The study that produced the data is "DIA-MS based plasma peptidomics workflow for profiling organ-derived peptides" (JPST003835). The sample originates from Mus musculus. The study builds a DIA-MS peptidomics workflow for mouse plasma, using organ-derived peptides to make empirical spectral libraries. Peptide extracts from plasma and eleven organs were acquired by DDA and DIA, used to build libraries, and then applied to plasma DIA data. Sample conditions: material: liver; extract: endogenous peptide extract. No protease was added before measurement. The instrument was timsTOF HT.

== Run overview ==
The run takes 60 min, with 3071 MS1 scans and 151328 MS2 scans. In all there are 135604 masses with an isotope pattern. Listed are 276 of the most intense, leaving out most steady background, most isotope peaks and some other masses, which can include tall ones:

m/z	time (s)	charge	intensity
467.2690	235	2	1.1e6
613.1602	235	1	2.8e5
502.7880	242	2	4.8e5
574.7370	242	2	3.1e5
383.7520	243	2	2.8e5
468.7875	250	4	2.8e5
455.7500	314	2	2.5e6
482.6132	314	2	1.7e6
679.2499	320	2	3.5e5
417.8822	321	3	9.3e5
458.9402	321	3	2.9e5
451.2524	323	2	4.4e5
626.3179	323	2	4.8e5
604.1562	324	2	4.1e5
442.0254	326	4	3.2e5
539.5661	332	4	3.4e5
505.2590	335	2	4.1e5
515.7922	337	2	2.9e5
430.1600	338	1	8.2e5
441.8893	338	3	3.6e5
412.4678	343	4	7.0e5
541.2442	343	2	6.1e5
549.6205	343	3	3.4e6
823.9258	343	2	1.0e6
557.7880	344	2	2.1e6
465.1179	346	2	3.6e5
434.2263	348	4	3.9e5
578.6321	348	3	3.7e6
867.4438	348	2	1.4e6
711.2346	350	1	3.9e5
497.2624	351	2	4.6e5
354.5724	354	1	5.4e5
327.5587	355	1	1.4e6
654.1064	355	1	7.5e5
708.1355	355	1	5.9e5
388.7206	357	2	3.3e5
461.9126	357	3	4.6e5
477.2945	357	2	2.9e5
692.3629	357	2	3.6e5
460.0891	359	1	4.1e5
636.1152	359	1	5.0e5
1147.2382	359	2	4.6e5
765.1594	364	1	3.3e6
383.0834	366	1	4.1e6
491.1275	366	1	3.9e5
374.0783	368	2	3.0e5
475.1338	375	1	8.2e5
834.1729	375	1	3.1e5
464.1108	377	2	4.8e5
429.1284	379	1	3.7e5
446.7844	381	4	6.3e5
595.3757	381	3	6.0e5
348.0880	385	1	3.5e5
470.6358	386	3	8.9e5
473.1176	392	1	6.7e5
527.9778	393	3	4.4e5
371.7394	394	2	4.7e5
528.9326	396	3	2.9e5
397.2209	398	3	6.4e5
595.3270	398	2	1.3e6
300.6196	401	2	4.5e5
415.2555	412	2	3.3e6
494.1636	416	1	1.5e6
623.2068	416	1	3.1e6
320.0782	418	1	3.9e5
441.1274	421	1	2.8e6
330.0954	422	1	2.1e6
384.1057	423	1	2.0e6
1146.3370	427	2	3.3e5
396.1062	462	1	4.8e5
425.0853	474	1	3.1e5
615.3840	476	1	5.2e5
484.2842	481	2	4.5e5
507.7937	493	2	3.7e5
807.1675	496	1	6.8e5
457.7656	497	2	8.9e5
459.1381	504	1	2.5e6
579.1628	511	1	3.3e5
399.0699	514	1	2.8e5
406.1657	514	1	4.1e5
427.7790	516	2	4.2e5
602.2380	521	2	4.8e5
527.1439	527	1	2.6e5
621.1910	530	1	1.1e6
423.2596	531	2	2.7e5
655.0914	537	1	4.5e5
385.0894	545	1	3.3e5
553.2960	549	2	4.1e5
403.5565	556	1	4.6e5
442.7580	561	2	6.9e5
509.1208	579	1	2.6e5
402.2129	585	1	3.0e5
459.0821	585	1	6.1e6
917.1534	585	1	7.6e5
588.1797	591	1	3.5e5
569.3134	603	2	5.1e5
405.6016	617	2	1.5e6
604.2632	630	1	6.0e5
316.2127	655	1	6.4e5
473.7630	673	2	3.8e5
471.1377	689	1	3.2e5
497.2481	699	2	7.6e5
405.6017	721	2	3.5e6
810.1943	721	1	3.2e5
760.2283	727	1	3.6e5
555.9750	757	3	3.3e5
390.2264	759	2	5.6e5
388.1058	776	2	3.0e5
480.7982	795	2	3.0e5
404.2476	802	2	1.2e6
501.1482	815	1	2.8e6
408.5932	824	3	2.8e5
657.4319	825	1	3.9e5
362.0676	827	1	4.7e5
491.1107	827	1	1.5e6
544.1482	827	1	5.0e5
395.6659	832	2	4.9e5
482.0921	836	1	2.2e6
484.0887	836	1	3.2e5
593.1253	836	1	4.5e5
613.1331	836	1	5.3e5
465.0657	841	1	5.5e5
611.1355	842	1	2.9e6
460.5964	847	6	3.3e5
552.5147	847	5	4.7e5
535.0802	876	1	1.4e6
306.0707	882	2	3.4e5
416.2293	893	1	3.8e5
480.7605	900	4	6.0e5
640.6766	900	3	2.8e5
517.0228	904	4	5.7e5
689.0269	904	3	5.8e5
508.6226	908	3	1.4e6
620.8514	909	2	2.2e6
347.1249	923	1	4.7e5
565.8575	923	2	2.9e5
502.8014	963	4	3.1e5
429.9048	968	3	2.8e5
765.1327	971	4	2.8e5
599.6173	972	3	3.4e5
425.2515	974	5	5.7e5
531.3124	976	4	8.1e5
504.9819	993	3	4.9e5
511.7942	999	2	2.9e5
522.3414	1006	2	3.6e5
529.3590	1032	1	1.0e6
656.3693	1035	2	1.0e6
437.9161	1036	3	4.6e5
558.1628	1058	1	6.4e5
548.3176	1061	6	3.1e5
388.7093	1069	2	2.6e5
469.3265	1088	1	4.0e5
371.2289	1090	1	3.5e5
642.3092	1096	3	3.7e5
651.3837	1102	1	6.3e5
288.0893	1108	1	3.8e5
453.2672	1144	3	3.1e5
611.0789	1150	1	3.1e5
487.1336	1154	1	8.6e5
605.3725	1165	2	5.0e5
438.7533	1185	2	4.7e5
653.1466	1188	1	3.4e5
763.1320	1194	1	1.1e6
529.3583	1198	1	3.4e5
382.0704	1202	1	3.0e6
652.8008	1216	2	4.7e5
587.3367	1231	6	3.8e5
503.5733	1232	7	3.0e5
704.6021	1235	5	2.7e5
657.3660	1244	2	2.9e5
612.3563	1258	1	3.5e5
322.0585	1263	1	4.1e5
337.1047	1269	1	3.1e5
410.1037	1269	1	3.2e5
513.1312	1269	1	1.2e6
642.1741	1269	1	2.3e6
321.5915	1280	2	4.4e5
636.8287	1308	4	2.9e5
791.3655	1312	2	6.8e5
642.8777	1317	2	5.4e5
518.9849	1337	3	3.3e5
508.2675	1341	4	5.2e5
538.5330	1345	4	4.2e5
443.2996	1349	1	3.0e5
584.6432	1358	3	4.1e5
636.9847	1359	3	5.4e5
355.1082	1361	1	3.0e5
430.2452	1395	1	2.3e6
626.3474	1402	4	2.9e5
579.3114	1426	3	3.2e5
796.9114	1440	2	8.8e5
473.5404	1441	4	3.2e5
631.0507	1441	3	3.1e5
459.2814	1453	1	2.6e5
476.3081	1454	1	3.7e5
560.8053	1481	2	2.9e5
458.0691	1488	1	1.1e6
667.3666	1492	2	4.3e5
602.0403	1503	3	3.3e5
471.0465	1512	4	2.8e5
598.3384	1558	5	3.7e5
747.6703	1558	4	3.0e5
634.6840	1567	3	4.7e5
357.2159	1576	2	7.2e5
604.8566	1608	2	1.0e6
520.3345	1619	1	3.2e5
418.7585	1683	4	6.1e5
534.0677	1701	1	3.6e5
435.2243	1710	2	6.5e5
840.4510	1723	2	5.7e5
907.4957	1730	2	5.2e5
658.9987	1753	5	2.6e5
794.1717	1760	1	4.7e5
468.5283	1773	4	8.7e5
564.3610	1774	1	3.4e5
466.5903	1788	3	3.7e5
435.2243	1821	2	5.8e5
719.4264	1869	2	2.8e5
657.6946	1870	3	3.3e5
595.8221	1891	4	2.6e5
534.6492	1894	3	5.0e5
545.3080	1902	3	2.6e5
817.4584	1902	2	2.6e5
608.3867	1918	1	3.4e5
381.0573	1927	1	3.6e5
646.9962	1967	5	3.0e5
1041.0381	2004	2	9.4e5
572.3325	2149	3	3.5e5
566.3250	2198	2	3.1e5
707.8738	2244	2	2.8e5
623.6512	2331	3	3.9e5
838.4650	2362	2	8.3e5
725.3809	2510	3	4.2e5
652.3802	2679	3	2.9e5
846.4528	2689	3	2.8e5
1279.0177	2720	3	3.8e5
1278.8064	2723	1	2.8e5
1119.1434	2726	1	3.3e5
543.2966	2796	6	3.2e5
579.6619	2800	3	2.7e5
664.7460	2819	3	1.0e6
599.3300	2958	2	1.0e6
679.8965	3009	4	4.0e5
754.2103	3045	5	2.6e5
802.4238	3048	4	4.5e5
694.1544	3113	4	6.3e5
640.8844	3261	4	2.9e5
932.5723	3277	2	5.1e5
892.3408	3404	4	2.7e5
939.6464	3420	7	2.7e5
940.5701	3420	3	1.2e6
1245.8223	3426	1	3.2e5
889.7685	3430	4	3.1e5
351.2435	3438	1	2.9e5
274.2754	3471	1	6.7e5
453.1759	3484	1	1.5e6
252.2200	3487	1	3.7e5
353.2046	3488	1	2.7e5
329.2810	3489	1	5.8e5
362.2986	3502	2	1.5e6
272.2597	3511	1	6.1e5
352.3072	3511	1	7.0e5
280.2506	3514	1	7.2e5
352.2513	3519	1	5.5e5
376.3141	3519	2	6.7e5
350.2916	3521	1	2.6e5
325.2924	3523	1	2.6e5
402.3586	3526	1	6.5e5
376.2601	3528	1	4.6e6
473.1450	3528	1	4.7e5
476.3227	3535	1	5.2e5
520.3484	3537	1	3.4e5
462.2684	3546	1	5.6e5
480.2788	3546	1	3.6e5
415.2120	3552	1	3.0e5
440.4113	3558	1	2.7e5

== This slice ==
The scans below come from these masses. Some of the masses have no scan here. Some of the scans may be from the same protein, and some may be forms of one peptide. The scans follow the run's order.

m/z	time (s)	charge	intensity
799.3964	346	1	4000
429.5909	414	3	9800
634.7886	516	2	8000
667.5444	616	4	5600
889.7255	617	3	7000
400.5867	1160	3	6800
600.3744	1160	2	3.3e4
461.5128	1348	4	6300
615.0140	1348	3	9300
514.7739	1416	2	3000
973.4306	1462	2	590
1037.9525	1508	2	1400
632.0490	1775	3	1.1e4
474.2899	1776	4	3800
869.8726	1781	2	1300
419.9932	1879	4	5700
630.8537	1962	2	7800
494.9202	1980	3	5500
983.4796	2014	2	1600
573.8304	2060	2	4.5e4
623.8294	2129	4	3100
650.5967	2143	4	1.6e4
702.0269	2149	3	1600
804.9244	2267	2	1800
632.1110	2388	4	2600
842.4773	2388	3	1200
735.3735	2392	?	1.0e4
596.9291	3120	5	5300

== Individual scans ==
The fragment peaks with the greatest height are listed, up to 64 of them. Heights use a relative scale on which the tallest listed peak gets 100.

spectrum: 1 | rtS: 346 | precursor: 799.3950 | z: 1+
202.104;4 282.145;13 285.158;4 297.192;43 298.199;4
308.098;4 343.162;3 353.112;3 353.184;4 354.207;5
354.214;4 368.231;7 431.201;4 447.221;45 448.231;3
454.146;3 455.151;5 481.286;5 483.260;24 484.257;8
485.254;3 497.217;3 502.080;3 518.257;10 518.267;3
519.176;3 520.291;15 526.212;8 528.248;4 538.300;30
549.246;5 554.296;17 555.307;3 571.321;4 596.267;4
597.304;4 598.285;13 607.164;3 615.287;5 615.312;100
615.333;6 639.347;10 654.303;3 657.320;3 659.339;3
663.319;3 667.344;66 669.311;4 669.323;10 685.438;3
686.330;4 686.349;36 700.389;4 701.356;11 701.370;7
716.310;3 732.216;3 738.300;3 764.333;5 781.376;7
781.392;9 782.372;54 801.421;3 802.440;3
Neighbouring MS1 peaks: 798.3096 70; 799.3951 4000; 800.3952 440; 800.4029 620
Ranking:
- [+42.0106]-AAPAKGEN	very strong, 99%
Source protein: Sorbitol dehydrogenase (Sord, Q64442)
Matched peaks:
m/z 282.145: b3
m/z 297.192: internal-PAK
m/z 353.184: b4
m/z 354.214: internal-PAKG
m/z 368.231: internal-APAK
m/z 447.221: y4
m/z 483.260: internal-PAKGE
m/z 518.257: y5
m/z 520.291: b6-H2O
m/z 538.300: b6
m/z 597.304: y6-H2O
m/z 598.285: y6-NH3
m/z 615.312: y6
m/z 639.347: a7
m/z 667.344: b7
m/z 669.323: y7-NH3
m/z 686.349: y7
m/z 782.372: precursor-NH3

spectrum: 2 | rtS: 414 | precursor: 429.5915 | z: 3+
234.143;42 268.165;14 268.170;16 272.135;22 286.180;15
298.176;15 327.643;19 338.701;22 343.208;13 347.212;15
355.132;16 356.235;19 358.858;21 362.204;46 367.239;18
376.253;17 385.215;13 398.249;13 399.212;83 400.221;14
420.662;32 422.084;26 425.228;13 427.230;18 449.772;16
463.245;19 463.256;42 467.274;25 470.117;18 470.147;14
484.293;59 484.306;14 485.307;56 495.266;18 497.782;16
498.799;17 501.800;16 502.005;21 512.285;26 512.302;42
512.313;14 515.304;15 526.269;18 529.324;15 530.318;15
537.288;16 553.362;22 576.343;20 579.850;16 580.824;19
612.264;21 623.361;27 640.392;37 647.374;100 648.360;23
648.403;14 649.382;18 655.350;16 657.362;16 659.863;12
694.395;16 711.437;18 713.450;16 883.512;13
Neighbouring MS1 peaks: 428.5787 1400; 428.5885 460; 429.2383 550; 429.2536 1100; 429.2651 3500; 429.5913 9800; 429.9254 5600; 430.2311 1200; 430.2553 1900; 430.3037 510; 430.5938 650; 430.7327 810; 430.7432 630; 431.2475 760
Ranking:
- RAGNLKAITAGSK	very strong, 99%
Source protein: Endonuclease G, mitochondrial (Endog, O08600)
Matched peaks:
m/z 234.143: y2
m/z 268.165: internal-AIT-H2O
m/z 286.180: internal-AIT
m/z 347.212: b7-H2O^2+
m/z 362.204: y4
m/z 399.212: b4
m/z 463.256: y5
m/z 495.266: b5-NH3
m/z 498.799: b10^2+
m/z 501.800: y10^2+
m/z 512.302: b5
m/z 530.318: y11^2+
m/z 576.343: y6
m/z 623.361: b6-NH3
m/z 640.392: b6
m/z 647.374: y7
m/z 694.395: b7-NH3
m/z 711.437: b7

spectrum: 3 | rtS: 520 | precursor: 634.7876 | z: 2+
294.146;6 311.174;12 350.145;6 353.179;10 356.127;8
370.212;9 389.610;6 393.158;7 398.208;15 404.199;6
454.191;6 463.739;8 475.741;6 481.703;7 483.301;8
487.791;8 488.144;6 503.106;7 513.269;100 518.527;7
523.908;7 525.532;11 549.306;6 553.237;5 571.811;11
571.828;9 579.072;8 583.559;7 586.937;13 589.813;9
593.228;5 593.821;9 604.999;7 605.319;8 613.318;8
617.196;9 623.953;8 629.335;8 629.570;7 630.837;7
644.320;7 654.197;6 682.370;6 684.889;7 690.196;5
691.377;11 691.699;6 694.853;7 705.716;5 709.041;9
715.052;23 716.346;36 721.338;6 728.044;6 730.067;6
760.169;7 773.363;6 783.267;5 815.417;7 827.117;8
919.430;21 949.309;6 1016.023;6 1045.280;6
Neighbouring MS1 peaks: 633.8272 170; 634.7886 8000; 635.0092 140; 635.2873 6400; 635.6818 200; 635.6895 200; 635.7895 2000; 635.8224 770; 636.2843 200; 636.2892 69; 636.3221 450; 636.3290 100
Ranking:
- DPHGGSPLASPM[+15.9949]S	weak, 45%
- FDSELASQATAE	very weak, 15%
Source protein: Microtubule-associated serine/threonine-protein kinase 1 (Mast1, Q9R1L5), if the peptide is right
Matched peaks (first sequence):
m/z 350.145: b3
m/z 919.430: b10

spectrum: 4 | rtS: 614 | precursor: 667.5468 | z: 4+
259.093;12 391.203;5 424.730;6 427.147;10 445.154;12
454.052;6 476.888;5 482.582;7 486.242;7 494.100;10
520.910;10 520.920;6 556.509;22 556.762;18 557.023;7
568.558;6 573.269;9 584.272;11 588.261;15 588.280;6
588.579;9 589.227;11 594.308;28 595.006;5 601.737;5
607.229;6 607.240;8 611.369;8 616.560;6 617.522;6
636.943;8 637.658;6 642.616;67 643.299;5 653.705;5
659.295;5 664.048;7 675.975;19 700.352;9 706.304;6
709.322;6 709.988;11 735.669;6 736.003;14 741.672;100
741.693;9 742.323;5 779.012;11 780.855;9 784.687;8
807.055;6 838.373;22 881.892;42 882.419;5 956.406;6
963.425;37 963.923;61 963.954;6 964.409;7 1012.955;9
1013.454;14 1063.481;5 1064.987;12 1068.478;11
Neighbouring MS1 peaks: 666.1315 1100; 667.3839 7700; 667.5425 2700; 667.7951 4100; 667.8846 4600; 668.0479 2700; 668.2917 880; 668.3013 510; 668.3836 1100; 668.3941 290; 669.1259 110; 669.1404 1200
Ranking:
- EGEEPTVYSDDEEPKDETARKNE	strong, 90%
Source protein: Membrane-associated progesterone receptor component 1 (Pgrmc1, O55022)
Matched peaks:
m/z 259.093: internal-EE
m/z 427.147: b4-H2O
m/z 445.154: b4
m/z 520.910: y13^3+
m/z 588.261: y15^3+
m/z 594.308: y10^2+
m/z 642.616: y16^3+
m/z 709.322: y18^3+
m/z 741.672: y19^3+
m/z 742.323: b7
m/z 780.855: y13^2+
m/z 784.687: y20^3+
m/z 838.373: y14^2+
m/z 881.892: y15^2+
m/z 963.425: y16^2+
m/z 963.923: y16^2+ isotope
m/z 1012.955: y17^2+
m/z 1013.454: y17^2+ isotope
m/z 1063.481: y18^2+

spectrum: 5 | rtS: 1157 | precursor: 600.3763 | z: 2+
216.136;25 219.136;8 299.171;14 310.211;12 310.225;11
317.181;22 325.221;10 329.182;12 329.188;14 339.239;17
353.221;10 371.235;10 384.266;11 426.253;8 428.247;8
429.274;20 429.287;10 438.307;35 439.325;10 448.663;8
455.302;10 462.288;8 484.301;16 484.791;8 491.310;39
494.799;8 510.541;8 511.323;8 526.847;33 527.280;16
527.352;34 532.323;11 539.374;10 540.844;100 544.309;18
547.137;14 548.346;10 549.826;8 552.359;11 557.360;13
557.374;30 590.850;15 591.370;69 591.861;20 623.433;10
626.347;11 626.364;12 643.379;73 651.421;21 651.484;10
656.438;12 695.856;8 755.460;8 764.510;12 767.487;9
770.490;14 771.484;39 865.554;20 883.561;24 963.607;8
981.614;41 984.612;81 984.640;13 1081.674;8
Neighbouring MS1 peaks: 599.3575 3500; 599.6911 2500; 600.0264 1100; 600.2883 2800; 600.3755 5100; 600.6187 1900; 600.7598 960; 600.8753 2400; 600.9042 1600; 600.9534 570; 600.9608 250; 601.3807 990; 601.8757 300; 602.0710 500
Ranking:
- SKTLNVKPLVT	very strong, 99%
Source protein: Sorbitol dehydrogenase (Sord, Q64442)
Matched peaks:
m/z 216.136: b2
m/z 219.136: y2
m/z 299.171: b3-H2O
m/z 310.211: internal-PLV
m/z 317.181: b3
m/z 329.182: internal-TLN
m/z 339.239: internal-KPL
m/z 426.253: b8-NH3^2+
m/z 429.274: y4
m/z 438.307: internal-VKPL
m/z 455.302: internal-LNVK
m/z 484.301: y9-NH3^2+
m/z 491.310: b9^2+
m/z 527.280: b5-NH3
m/z 532.323: b10-NH3^2+
m/z 540.844: b10^2+
m/z 544.309: b5
m/z 548.346: y10-NH3^2+
m/z 557.360: y5
m/z 591.370: precursor-H2O^2+
m/z 591.861: precursor-NH3^2+
m/z 626.347: b6-NH3
m/z 643.379: b6
m/z 656.438: y6
m/z 770.490: y7
m/z 771.484: b7
m/z 865.554: y8-H2O
m/z 883.561: y8
m/z 963.607: b9-H2O
m/z 981.614: b9
m/z 984.612: y9

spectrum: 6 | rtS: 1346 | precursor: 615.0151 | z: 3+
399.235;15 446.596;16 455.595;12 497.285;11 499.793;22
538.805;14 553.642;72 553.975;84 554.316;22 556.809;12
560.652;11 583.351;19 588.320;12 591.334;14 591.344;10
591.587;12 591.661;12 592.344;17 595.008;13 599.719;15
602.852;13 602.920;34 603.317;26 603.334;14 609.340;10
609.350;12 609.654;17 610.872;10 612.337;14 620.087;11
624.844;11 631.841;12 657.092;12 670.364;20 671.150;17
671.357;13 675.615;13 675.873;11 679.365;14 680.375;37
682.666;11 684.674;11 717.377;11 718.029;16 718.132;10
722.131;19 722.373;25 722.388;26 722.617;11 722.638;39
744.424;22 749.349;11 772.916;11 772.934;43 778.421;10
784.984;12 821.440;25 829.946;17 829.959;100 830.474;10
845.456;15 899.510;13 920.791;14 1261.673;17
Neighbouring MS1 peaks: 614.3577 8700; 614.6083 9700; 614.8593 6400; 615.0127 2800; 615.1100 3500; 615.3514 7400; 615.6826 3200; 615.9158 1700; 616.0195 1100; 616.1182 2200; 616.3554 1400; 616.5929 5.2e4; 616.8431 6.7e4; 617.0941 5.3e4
Ranking:
- AINGKVFDVTKGRKFY	very strong, 99%
Source protein: Membrane-associated progesterone receptor component 1 (Pgrmc1, O55022)
Matched peaks:
m/z 399.235: internal-NGKV
m/z 499.793: y8^2+
m/z 553.642: y14^3+
m/z 553.975: y14^3+ isotope
m/z 583.351: b6
m/z 591.334: y15^3+
m/z 609.340: precursor-NH3^3+
m/z 670.364: y5
m/z 680.375: y11^2+
m/z 744.424: y12^2+
m/z 772.934: y13^2+
m/z 821.440: y14-NH3^2+
m/z 829.959: y14^2+
m/z 845.456: b8
m/z 899.510: y7

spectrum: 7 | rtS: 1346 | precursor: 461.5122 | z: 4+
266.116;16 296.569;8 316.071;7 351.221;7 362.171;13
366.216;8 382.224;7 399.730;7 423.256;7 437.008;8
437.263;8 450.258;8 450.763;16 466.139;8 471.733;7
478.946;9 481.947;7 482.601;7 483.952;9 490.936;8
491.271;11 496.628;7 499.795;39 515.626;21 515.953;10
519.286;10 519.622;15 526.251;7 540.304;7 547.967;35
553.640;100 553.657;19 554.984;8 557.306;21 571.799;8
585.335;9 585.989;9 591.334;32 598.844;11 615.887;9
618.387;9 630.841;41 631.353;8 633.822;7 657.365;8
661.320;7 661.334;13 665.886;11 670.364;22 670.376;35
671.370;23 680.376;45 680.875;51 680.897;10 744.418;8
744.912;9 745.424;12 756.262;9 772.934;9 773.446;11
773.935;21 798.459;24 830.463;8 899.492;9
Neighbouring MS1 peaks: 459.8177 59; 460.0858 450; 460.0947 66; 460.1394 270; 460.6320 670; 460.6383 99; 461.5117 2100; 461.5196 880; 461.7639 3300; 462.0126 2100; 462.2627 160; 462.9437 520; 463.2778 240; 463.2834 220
The same neutral mass as scan 6, at another charge and at about the same time. Shared peaks include scan 6's y5, y8^2+, y11^2+, y12^2+, y13^2+, y14^3+ and y15^3+.
Ranking:
- AINGKVFDVTKGRKFY	very strong, 99%
Source protein: Membrane-associated progesterone receptor component 1 (Pgrmc1, O55022)
Matched peaks:
m/z 362.171: internal-VFD
m/z 399.730: y6^2+
m/z 450.258: y7^2+
m/z 491.271: y8-NH3^2+
m/z 499.795: y8^2+
m/z 515.626: y13^3+
m/z 553.640: y14^3+
m/z 557.306: y9^2+
m/z 591.334: y15^3+
m/z 630.841: y10^2+
m/z 670.364: y5
m/z 671.370: y11-H2O^2+
m/z 680.376: y11^2+
m/z 680.875: y11^2+ isotope
m/z 744.418: y12^2+
m/z 772.934: y13^2+
m/z 798.459: y6

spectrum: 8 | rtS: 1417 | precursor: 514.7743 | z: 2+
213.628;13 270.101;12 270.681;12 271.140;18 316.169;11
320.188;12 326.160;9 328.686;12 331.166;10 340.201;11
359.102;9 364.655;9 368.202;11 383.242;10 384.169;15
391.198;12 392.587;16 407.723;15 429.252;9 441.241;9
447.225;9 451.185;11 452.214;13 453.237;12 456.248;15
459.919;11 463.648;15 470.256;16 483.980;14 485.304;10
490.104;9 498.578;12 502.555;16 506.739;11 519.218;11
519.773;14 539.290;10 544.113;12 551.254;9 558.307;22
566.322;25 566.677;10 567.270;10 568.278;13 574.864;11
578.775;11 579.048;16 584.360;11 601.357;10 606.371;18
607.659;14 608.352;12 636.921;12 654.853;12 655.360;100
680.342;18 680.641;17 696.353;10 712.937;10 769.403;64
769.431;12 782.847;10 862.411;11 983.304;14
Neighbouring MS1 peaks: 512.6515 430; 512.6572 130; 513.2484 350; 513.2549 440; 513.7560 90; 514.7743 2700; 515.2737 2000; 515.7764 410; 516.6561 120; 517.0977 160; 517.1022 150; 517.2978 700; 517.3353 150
Ranking:
- MKNPFAHLA	strong, 95%
Source protein: Cytoplasmic aconitate hydratase (Aco1, P28271)
Matched peaks:
m/z 316.169: internal-PFA
m/z 340.201: y3
m/z 558.307: y5
m/z 655.360: y6
m/z 769.403: y7

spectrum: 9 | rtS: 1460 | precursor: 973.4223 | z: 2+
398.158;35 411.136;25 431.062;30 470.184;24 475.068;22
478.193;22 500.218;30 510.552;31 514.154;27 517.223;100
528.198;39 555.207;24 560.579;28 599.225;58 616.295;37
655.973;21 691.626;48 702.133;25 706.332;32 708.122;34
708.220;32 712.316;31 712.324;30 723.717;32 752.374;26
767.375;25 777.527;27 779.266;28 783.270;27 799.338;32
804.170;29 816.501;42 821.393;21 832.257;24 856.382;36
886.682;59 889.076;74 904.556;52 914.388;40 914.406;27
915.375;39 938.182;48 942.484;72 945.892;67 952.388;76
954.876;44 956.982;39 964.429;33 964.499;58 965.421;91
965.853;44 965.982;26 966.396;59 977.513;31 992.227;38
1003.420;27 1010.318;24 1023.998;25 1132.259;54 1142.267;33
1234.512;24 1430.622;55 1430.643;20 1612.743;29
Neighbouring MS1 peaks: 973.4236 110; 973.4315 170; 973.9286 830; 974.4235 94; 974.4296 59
Ranking:
- APDADELPRSDFDPGQDT	strong, 90%
Source protein: Aconitate hydratase, mitochondrial (Aco2, Q99KI0)
Matched peaks:
m/z 470.184: b5
m/z 517.223: y5
m/z 599.225: b6
m/z 712.316: b7
m/z 856.382: b16^2+
m/z 964.429: precursor-H2O^2+
m/z 1234.512: y11

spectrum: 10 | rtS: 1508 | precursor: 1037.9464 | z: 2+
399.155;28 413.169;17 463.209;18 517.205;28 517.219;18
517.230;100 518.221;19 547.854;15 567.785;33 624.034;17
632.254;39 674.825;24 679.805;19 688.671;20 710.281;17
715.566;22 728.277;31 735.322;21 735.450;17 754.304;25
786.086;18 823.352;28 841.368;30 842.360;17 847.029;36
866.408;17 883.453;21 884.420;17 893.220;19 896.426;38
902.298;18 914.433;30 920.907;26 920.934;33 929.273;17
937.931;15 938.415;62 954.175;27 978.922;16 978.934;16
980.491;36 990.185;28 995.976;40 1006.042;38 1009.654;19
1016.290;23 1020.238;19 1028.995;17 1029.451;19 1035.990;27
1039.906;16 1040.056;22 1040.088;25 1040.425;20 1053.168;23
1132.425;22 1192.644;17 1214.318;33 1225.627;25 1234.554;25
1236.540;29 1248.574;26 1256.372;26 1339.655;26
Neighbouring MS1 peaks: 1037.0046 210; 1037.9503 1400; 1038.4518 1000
Against scan 9, this peptide measures about 129.05 Da heavier. Recurring here: scan 9's y5. Shifted by that mass, divided by the ion's charge: that scan's b6 to 728.277 (b7 here), b7 to 841.368 (b8 here), b16^2+ to 920.907 (b17^2+ here).
Ranking:
- EAPDADELPRSDFDPGQDT	strong, 90%
Source protein: Aconitate hydratase, mitochondrial (Aco2, Q99KI0)
Matched peaks:
m/z 399.155: internal-PDAD
m/z 413.169: b4
m/z 517.230: y5
m/z 632.254: y6
m/z 728.277: b7
m/z 823.352: b8-H2O
m/z 841.368: b8
m/z 920.907: b17^2+
m/z 938.415: b9
m/z 1029.451: precursor-NH3^2+
m/z 1234.554: y11

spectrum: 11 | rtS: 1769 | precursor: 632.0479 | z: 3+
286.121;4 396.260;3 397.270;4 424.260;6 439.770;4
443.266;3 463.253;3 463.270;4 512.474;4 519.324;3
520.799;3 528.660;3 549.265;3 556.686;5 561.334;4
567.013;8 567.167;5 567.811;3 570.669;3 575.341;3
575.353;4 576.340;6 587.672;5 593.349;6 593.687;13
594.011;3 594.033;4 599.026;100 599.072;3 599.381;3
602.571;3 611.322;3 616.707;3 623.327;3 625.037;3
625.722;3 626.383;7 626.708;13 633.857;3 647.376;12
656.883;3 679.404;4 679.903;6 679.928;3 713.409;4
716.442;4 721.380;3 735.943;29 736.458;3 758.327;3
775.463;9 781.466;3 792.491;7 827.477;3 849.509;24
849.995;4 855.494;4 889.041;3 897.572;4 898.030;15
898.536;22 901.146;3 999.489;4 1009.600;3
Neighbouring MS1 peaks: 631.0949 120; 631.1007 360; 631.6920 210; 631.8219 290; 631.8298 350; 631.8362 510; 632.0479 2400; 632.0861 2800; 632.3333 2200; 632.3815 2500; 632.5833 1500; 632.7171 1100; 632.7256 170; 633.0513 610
Relative to scan 2, this peptide measures about 607.37 Da heavier. Recurring here: that scan's y5, y6 and y7.
Ranking:
- VPNILARAGNLKAITAGSK	very strong, 99%
Source protein: Endonuclease G, mitochondrial (Endog, O08600)
Matched peaks:
m/z 396.260: a4
m/z 424.260: b4
m/z 463.253: y5
m/z 519.324: b5-H2O
m/z 528.660: y16^3+
m/z 576.340: y6
m/z 599.026: y18^3+
m/z 626.383: precursor-NH3^3+
m/z 647.376: y7
m/z 679.404: y14^2+
m/z 679.903: y14^2+ isotope
m/z 716.442: b14^2+
m/z 735.943: y15^2+
m/z 775.463: y8
m/z 792.491: y16^2+
m/z 849.509: y17^2+
m/z 889.041: y18-H2O^2+
m/z 898.030: y18^2+
m/z 898.536: y18^2+ isotope

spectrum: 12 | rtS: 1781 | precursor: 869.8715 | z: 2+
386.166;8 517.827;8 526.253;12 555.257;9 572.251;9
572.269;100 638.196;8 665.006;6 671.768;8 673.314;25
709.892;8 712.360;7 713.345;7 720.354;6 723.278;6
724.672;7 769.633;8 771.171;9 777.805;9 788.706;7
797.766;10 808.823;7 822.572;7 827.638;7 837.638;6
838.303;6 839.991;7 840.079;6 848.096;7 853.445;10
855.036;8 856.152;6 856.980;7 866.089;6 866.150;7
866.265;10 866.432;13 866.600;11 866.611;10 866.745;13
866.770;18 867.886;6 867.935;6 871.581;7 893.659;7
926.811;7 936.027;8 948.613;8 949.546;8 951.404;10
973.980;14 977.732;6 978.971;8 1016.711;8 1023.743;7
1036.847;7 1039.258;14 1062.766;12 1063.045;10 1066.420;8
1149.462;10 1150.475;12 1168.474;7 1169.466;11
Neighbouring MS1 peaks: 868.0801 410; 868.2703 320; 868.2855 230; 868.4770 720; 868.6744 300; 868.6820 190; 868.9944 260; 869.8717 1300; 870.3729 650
Ranking:
- DEYDDLSDLTPAQQE	strong, 90%
Source protein: Membrane-associated progesterone receptor component 1 (Pgrmc1, O55022)
Matched peaks:
m/z 386.166: y3-H2O
m/z 572.269: y5
m/z 638.196: b5
m/z 673.314: y6
m/z 838.303: b7
m/z 1066.420: b9
m/z 1149.462: b10-H2O
m/z 1150.475: b10-H2O isotope

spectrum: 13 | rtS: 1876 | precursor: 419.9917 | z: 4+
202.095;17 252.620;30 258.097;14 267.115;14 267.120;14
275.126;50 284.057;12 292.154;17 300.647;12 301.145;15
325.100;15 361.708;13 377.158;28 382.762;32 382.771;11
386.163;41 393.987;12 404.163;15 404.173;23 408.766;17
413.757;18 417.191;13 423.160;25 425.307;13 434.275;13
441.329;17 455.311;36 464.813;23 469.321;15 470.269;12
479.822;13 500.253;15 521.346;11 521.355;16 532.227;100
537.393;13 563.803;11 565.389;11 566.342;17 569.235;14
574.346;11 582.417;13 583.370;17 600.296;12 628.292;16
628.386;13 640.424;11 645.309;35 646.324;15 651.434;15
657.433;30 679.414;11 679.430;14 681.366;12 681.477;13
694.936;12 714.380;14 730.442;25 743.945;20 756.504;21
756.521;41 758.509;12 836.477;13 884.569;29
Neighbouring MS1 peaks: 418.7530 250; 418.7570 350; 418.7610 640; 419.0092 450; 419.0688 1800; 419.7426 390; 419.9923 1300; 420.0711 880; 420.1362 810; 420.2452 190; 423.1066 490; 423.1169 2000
Ranking:
- RSVSDTFQRIRRR	strong, 90%
Source protein: RIKEN cDNA A930007A09 gene (A930007A09Rik, A0A668KM50)
Matched peaks:
m/z 434.275: y6-NH3^2+
m/z 583.370: y4-NH3
m/z 646.324: b6
m/z 756.504: y5
m/z 884.569: y6

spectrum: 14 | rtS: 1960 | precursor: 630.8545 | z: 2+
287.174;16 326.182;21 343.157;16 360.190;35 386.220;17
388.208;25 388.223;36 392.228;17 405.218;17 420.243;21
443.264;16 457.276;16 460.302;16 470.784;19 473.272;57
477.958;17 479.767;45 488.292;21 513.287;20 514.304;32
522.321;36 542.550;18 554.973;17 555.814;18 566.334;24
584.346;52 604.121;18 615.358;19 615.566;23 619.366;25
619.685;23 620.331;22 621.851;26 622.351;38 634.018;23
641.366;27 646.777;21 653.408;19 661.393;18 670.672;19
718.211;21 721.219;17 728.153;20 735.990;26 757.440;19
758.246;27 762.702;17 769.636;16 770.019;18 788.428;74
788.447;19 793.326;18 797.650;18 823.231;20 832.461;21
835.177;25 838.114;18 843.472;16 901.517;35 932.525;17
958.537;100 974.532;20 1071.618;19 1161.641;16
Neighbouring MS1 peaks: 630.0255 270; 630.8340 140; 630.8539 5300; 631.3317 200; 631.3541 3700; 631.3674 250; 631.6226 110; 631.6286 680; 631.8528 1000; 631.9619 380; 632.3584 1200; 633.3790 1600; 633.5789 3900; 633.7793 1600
Ranking:
- ASKTPVGFIGLGN	very strong, 99%
Source protein: 3-hydroxyisobutyrate dehydrogenase, mitochondrial (Hibadh, Q99L13)
Matched peaks:
m/z 287.174: b3
m/z 343.157: y4-NH3
m/z 360.190: y4
m/z 388.223: b4
m/z 473.272: y5
m/z 479.767: b10^2+
m/z 514.304: internal-PVGFI
m/z 555.814: b12-H2O^2+
m/z 566.334: b6-H2O
m/z 584.346: b6
m/z 620.331: y6
m/z 621.851: precursor-H2O^2+
m/z 622.351: precursor-H2O^2+ isotope
m/z 641.366: b7
m/z 788.428: b8
m/z 901.517: b9
m/z 958.537: b10
m/z 974.532: y10
m/z 1071.618: b11

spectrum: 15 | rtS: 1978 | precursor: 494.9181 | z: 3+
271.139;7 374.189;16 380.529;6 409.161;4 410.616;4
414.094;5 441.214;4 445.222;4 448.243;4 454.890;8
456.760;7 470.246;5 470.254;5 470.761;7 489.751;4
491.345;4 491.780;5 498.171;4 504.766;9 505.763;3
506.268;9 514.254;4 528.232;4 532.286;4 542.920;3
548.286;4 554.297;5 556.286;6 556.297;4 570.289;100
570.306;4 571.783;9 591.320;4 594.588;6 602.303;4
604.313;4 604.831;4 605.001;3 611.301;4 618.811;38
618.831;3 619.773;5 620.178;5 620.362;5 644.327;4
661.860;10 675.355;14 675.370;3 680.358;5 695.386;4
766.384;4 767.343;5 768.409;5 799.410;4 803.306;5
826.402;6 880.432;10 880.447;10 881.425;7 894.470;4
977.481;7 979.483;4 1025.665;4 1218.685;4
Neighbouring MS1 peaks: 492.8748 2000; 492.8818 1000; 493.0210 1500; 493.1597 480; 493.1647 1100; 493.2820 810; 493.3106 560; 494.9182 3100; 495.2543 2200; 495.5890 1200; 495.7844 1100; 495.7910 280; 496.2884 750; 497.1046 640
Ranking:
- MKNPFAHLAEPLD	very strong, 99%
Source protein: Cytoplasmic aconitate hydratase (Aco1, P28271)
Matched peaks:
m/z 374.189: b3
m/z 470.246: b8^2+
m/z 505.763: b9^2+
m/z 570.289: b10^2+
m/z 618.811: b11^2+
m/z 675.355: b12^2+
m/z 826.402: b7

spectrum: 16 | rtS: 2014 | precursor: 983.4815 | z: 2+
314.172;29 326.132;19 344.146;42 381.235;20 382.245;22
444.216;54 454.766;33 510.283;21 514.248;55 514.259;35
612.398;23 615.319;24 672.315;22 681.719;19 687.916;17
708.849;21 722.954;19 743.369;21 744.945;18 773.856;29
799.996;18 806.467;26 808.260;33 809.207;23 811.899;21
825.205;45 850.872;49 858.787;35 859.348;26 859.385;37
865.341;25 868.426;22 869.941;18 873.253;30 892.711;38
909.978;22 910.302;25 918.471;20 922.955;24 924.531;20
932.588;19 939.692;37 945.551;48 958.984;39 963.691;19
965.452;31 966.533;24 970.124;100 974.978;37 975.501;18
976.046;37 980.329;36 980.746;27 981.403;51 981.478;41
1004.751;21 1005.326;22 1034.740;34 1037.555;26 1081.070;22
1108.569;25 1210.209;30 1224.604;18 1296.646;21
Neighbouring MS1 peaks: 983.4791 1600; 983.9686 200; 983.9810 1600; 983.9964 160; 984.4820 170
Ranking:
- EDVVATGADPSELEGGGLLH	strong, 90%
Source protein: Membrane-associated progesterone receptor component 1 (Pgrmc1, O55022)
Matched peaks:
m/z 326.132: b3-H2O
m/z 344.146: b3
m/z 382.245: y3
m/z 514.248: b5
m/z 672.315: b7
m/z 743.369: b8
m/z 811.899: y17^2+
m/z 974.978: precursor-NH3^2+
m/z 1108.569: y11

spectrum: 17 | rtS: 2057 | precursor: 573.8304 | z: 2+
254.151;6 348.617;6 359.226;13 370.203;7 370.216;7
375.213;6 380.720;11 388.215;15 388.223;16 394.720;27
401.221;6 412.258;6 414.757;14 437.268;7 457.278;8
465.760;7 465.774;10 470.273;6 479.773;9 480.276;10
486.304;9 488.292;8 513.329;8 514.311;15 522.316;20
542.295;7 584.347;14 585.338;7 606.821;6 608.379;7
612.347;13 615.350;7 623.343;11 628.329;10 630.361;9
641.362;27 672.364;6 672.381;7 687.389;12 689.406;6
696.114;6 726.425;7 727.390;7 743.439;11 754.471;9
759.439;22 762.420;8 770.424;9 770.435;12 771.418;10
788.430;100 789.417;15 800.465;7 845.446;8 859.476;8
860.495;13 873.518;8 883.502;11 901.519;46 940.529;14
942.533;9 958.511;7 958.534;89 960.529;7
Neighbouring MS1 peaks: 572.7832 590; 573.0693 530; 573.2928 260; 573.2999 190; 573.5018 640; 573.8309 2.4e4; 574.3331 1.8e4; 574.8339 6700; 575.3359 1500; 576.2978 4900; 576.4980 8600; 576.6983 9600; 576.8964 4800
Against scan 14, this peptide measures about 114.05 Da lighter. Recurring here: that scan's b4, b6, b7, b8, b9, b10 and b10^2+. Moved by the same mass: that scan's y5 to 359.226 (y4 here), y10 to 860.495 (y9 here).
Ranking:
- ASKTPVGFIGLG	very strong, 99%
Source protein: 3-hydroxyisobutyrate dehydrogenase, mitochondrial (Hibadh, Q99L13)
Matched peaks:
m/z 254.151: internal-PVG
m/z 359.226: y4
m/z 370.203: b4-H2O
m/z 388.215: b4
m/z 394.720: b8^2+
m/z 401.221: internal-PVGF
m/z 479.773: b10^2+
m/z 480.276: b10^2+ isotope
m/z 584.347: b6
m/z 623.343: b7-H2O
m/z 641.362: b7
m/z 759.439: y8
m/z 770.424: b8-H2O
m/z 788.430: b8
m/z 860.495: y9
m/z 873.518: a9
m/z 883.502: b9-H2O
m/z 901.519: b9
m/z 940.529: b10-H2O
m/z 958.534: b10

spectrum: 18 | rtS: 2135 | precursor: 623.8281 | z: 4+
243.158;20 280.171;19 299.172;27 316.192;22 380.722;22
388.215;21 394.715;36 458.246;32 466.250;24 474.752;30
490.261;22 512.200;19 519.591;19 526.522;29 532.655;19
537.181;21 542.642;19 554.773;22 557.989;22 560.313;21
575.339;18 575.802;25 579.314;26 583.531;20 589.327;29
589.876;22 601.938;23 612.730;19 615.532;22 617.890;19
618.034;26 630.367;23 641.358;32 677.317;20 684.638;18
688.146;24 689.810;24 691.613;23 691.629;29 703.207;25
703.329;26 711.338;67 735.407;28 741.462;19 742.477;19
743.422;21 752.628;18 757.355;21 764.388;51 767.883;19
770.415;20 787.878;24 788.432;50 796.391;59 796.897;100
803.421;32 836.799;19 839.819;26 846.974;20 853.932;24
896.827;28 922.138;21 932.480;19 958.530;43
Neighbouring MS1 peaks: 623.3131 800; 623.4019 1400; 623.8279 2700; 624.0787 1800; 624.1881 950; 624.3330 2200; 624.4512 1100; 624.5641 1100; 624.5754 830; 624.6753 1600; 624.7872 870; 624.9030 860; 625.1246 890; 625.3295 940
Against scan 14, this peptide measures about 1231.59 Da heavier. The peaks in common include scan 14's b4, b7, b8 and b10.
Ranking:
- ASKTPVGFIGLGNMGNPM[+15.9949]AKNLMK	weak, 55%
- ASKTPVGFIGLGNMGNPMAKNLM[+15.9949]K	very weak, 30%
Source protein: 3-hydroxyisobutyrate dehydrogenase, mitochondrial (Hibadh, Q99L13)
Matched peaks (first sequence):
m/z 388.215: b4
m/z 394.715: b8^2+
m/z 474.752: y8^2+
m/z 641.358: b7
m/z 711.338: y13^2+
m/z 764.388: b16-NH3^2+
m/z 767.883: y14^2+
m/z 770.415: b8-H2O
m/z 787.878: y15-NH3^2+
m/z 788.432: b8
m/z 796.391: y15^2+
m/z 796.897: y15^2+ isotope
m/z 958.530: b10

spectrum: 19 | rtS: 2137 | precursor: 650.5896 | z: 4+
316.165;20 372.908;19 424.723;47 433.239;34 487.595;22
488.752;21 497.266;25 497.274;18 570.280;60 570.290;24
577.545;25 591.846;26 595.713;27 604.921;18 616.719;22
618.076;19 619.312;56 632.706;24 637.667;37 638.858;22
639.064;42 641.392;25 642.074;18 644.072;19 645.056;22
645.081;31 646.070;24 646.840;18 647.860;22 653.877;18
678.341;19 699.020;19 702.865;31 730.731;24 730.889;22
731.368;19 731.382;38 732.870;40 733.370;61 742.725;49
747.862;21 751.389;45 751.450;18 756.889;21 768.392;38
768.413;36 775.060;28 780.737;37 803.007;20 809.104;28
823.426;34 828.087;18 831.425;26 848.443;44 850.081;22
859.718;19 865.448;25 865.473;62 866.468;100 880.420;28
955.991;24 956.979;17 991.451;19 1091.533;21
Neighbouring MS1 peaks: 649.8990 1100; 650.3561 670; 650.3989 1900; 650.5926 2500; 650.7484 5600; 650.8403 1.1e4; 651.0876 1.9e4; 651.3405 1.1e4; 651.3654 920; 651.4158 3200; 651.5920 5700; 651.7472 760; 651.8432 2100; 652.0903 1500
Ranking:
- MKNPFAHLAEPLDAAQPGKRFFN	strong, 90%
Source protein: Cytoplasmic aconitate hydratase (Aco1, P28271)
Matched peaks:
m/z 316.165: internal-PFA
m/z 424.723: y7-NH3^2+
m/z 433.239: y7^2+
m/z 487.595: y13^3+
m/z 488.752: y8-NH3^2+
m/z 497.266: y8^2+
m/z 570.290: b10^2+
m/z 637.667: y17^3+
m/z 730.889: y13^2+
m/z 732.870: b13^2+
m/z 733.370: b13^2+ isotope
m/z 742.725: y20^3+
m/z 751.389: y6-NH3
m/z 768.392: b14^2+
m/z 768.413: y6
m/z 780.737: y21^3+
m/z 823.426: y22^3+
m/z 848.443: y7-NH3
m/z 865.473: y7
m/z 955.991: y17^2+

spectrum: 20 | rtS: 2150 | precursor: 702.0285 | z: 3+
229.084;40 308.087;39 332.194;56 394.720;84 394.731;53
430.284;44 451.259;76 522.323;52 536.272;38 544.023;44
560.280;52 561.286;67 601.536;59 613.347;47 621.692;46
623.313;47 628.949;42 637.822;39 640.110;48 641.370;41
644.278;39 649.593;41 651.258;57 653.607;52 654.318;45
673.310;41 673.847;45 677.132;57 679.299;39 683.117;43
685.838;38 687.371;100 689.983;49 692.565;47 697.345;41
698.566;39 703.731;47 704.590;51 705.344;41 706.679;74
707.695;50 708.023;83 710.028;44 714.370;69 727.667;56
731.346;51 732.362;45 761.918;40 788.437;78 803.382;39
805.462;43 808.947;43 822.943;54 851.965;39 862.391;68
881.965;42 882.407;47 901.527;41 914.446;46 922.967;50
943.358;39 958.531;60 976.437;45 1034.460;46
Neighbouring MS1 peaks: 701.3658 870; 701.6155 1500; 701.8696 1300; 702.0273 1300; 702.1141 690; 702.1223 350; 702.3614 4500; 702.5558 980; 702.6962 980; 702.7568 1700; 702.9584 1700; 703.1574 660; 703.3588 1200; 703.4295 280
Relative to scan 14, the neutral mass is about 843.37 Da heavier. Shared peaks include scan 14's b7, b8, b9 and b10.
Ranking:
- ASKTPVGFIGLGNMGNPMAKN	strong, 90%
Source protein: 3-hydroxyisobutyrate dehydrogenase, mitochondrial (Hibadh, Q99L13)
Matched peaks:
m/z 332.194: y3
m/z 394.720: b8^2+
m/z 451.259: b9^2+
m/z 560.280: y5
m/z 641.370: b7
m/z 687.371: b14^2+
m/z 731.346: y7
m/z 732.362: y14^2+
m/z 788.437: b8
m/z 862.391: y8
m/z 901.527: b9
m/z 958.531: b10
m/z 976.437: y9

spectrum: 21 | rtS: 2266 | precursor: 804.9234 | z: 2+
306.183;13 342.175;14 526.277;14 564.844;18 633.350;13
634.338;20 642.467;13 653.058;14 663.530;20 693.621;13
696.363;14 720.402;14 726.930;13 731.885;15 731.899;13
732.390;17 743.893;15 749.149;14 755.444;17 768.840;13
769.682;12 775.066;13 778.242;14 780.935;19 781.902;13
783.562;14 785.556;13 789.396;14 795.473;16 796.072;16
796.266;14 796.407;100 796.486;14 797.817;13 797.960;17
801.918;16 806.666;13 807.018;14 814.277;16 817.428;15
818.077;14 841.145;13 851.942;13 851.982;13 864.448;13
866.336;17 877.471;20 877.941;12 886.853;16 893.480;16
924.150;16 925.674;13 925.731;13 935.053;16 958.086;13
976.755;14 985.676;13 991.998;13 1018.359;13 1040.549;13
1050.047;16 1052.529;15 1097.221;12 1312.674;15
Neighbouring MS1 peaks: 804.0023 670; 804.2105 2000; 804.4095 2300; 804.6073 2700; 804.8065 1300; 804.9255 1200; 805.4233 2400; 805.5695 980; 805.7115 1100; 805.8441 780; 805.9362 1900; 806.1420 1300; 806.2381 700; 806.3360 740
Ranking:
- NGGILNYMIRKMAQ	strong, 90%
Source protein: Cytoplasmic aconitate hydratase (Aco1, P28271)
Matched peaks:
m/z 342.175: b4
m/z 633.350: y5
m/z 634.338: y10^2+
m/z 696.363: b12^2+
m/z 731.885: b13^2+
m/z 732.390: b13^2+ isotope
m/z 796.407: precursor-NH3^2+
m/z 877.471: y7
m/z 1040.549: y8

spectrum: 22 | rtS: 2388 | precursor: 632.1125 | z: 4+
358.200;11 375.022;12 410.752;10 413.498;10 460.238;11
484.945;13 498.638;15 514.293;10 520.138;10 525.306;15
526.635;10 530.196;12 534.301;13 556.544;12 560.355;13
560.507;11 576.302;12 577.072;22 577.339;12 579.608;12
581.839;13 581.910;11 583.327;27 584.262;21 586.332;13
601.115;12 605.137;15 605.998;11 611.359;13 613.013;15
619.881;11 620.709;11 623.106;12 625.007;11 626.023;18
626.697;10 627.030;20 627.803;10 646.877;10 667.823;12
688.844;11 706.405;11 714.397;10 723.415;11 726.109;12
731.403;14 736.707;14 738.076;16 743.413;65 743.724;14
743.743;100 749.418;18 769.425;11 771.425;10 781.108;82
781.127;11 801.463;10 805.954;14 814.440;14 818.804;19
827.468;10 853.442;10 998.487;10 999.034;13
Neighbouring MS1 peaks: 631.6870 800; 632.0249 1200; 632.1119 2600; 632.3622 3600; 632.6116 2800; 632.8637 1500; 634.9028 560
Ranking:
- ALLPRYSALEQRILSTAQRPLE	strong, 90%
Source protein: Xylulose kinase (Xylb, Q3TNA1)
Matched peaks:
m/z 358.200: y3
m/z 514.293: y4
m/z 706.405: y12^2+
m/z 723.415: b19^3+
m/z 743.413: y19^3+
m/z 743.743: y19^3+ isotope
m/z 781.108: y20^3+
m/z 801.463: b7
m/z 814.440: y7
m/z 818.804: y21^3+
m/z 827.468: y14^2+

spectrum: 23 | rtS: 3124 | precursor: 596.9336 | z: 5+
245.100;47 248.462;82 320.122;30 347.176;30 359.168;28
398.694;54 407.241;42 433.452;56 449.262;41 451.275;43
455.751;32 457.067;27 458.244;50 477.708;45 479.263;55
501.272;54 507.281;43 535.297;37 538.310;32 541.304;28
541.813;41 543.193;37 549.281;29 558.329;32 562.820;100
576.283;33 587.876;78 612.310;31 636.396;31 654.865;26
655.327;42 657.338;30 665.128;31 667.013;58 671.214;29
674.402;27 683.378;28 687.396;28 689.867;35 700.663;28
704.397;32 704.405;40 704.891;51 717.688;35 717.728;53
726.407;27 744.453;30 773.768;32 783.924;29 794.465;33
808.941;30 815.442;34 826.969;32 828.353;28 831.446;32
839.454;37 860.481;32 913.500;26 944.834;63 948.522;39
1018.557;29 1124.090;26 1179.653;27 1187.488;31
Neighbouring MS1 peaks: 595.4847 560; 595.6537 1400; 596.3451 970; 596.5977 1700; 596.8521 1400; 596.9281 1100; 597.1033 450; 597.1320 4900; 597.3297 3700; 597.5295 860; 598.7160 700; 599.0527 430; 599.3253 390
Ranking:
- PGMKKIKLDTPEEIARWREERRKN	weak, 50%
- RNERKFSEKEKKIKHEHKSEREK	very weak, 5%
Matched peaks (first sequence):
m/z 657.338: y15^3+
m/z 831.446: y6

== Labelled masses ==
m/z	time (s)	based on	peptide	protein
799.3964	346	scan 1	[+42.0106]-AAPAKGEN	Sord
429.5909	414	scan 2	RAGNLKAITAGSK	Endog
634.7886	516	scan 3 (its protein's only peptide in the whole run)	DPHGGSPLASPM[+15.9949]S (only a guess)	Mast1, if the peptide is right (rests on one peptide)
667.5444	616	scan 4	EGEEPTVYSDDEEPKDETARKNE	Pgrmc1
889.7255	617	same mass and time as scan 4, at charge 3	EGEEPTVYSDDEEPKDETARKNE	Pgrmc1
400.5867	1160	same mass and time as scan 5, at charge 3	SKTLNVKPLVT	Sord
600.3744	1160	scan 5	SKTLNVKPLVT	Sord
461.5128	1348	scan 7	AINGKVFDVTKGRKFY	Pgrmc1
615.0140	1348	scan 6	AINGKVFDVTKGRKFY	Pgrmc1
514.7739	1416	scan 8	MKNPFAHLA	Aco1
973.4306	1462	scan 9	APDADELPRSDFDPGQDT	Aco2
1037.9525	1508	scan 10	EAPDADELPRSDFDPGQDT	Aco2
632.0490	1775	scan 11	VPNILARAGNLKAITAGSK	Endog
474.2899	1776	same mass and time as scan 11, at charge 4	VPNILARAGNLKAITAGSK	Endog
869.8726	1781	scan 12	DEYDDLSDLTPAQQE	Pgrmc1
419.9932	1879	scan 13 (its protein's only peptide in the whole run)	RSVSDTFQRIRRR	RIKEN cDNA A930007A09 gene (A0A668KM50) (rests on one peptide)
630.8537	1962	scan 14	ASKTPVGFIGLGN	Hibadh
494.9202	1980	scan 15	MKNPFAHLAEPLD	Aco1
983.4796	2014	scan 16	EDVVATGADPSELEGGGLLH	Pgrmc1
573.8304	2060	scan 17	ASKTPVGFIGLG	Hibadh
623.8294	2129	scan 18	ASKTPVGFIGLGNMGNPM[+15.9949]AKNLMK (site uncertain)	Hibadh
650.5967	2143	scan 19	MKNPFAHLAEPLDAAQPGKRFFN	Aco1
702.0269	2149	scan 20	ASKTPVGFIGLGNMGNPMAKN	Hibadh
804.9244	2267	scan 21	NGGILNYMIRKMAQ	Aco1
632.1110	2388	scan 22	ALLPRYSALEQRILSTAQRPLE	Xylb
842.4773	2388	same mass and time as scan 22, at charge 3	ALLPRYSALEQRILSTAQRPLE	Xylb
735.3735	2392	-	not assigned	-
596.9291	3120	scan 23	PGMKKIKLDTPEEIARWREERRKN (uncertain)	-

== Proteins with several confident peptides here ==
- Scans 1 and 5: 2 peptides of Sorbitol dehydrogenase (Sord, Q64442). These scans cover residues 2-9 and 313-323 of its 357 residues.
- Scans 2 and 11: 2 peptides of Endonuclease G, mitochondrial (Endog, O08600). These scans cover residues 276-294 of its 294 residues.
- Scans 4, 6, 7, 12 and 16: 4 peptides of Membrane-associated progesterone receptor component 1 (Pgrmc1, O55022). These scans cover residues 4-23, 92-107, 137-151 and 173-195 of its 195 residues.
- Scans 8, 15, 19 and 21: 4 peptides of Cytoplasmic aconitate hydratase (Aco1, P28271). These scans cover residues 1-23 and 876-889 of its 889 residues.
- Scans 9 and 10: 2 peptides of Aconitate hydratase, mitochondrial (Aco2, Q99KI0). These scans cover residues 525-543 of its 780 residues.
- Scans 14, 17, 18 and 20: 4 peptides of 3-hydroxyisobutyrate dehydrogenase, mitochondrial (Hibadh, Q99L13). These scans cover residues 36-59 of its 335 residues.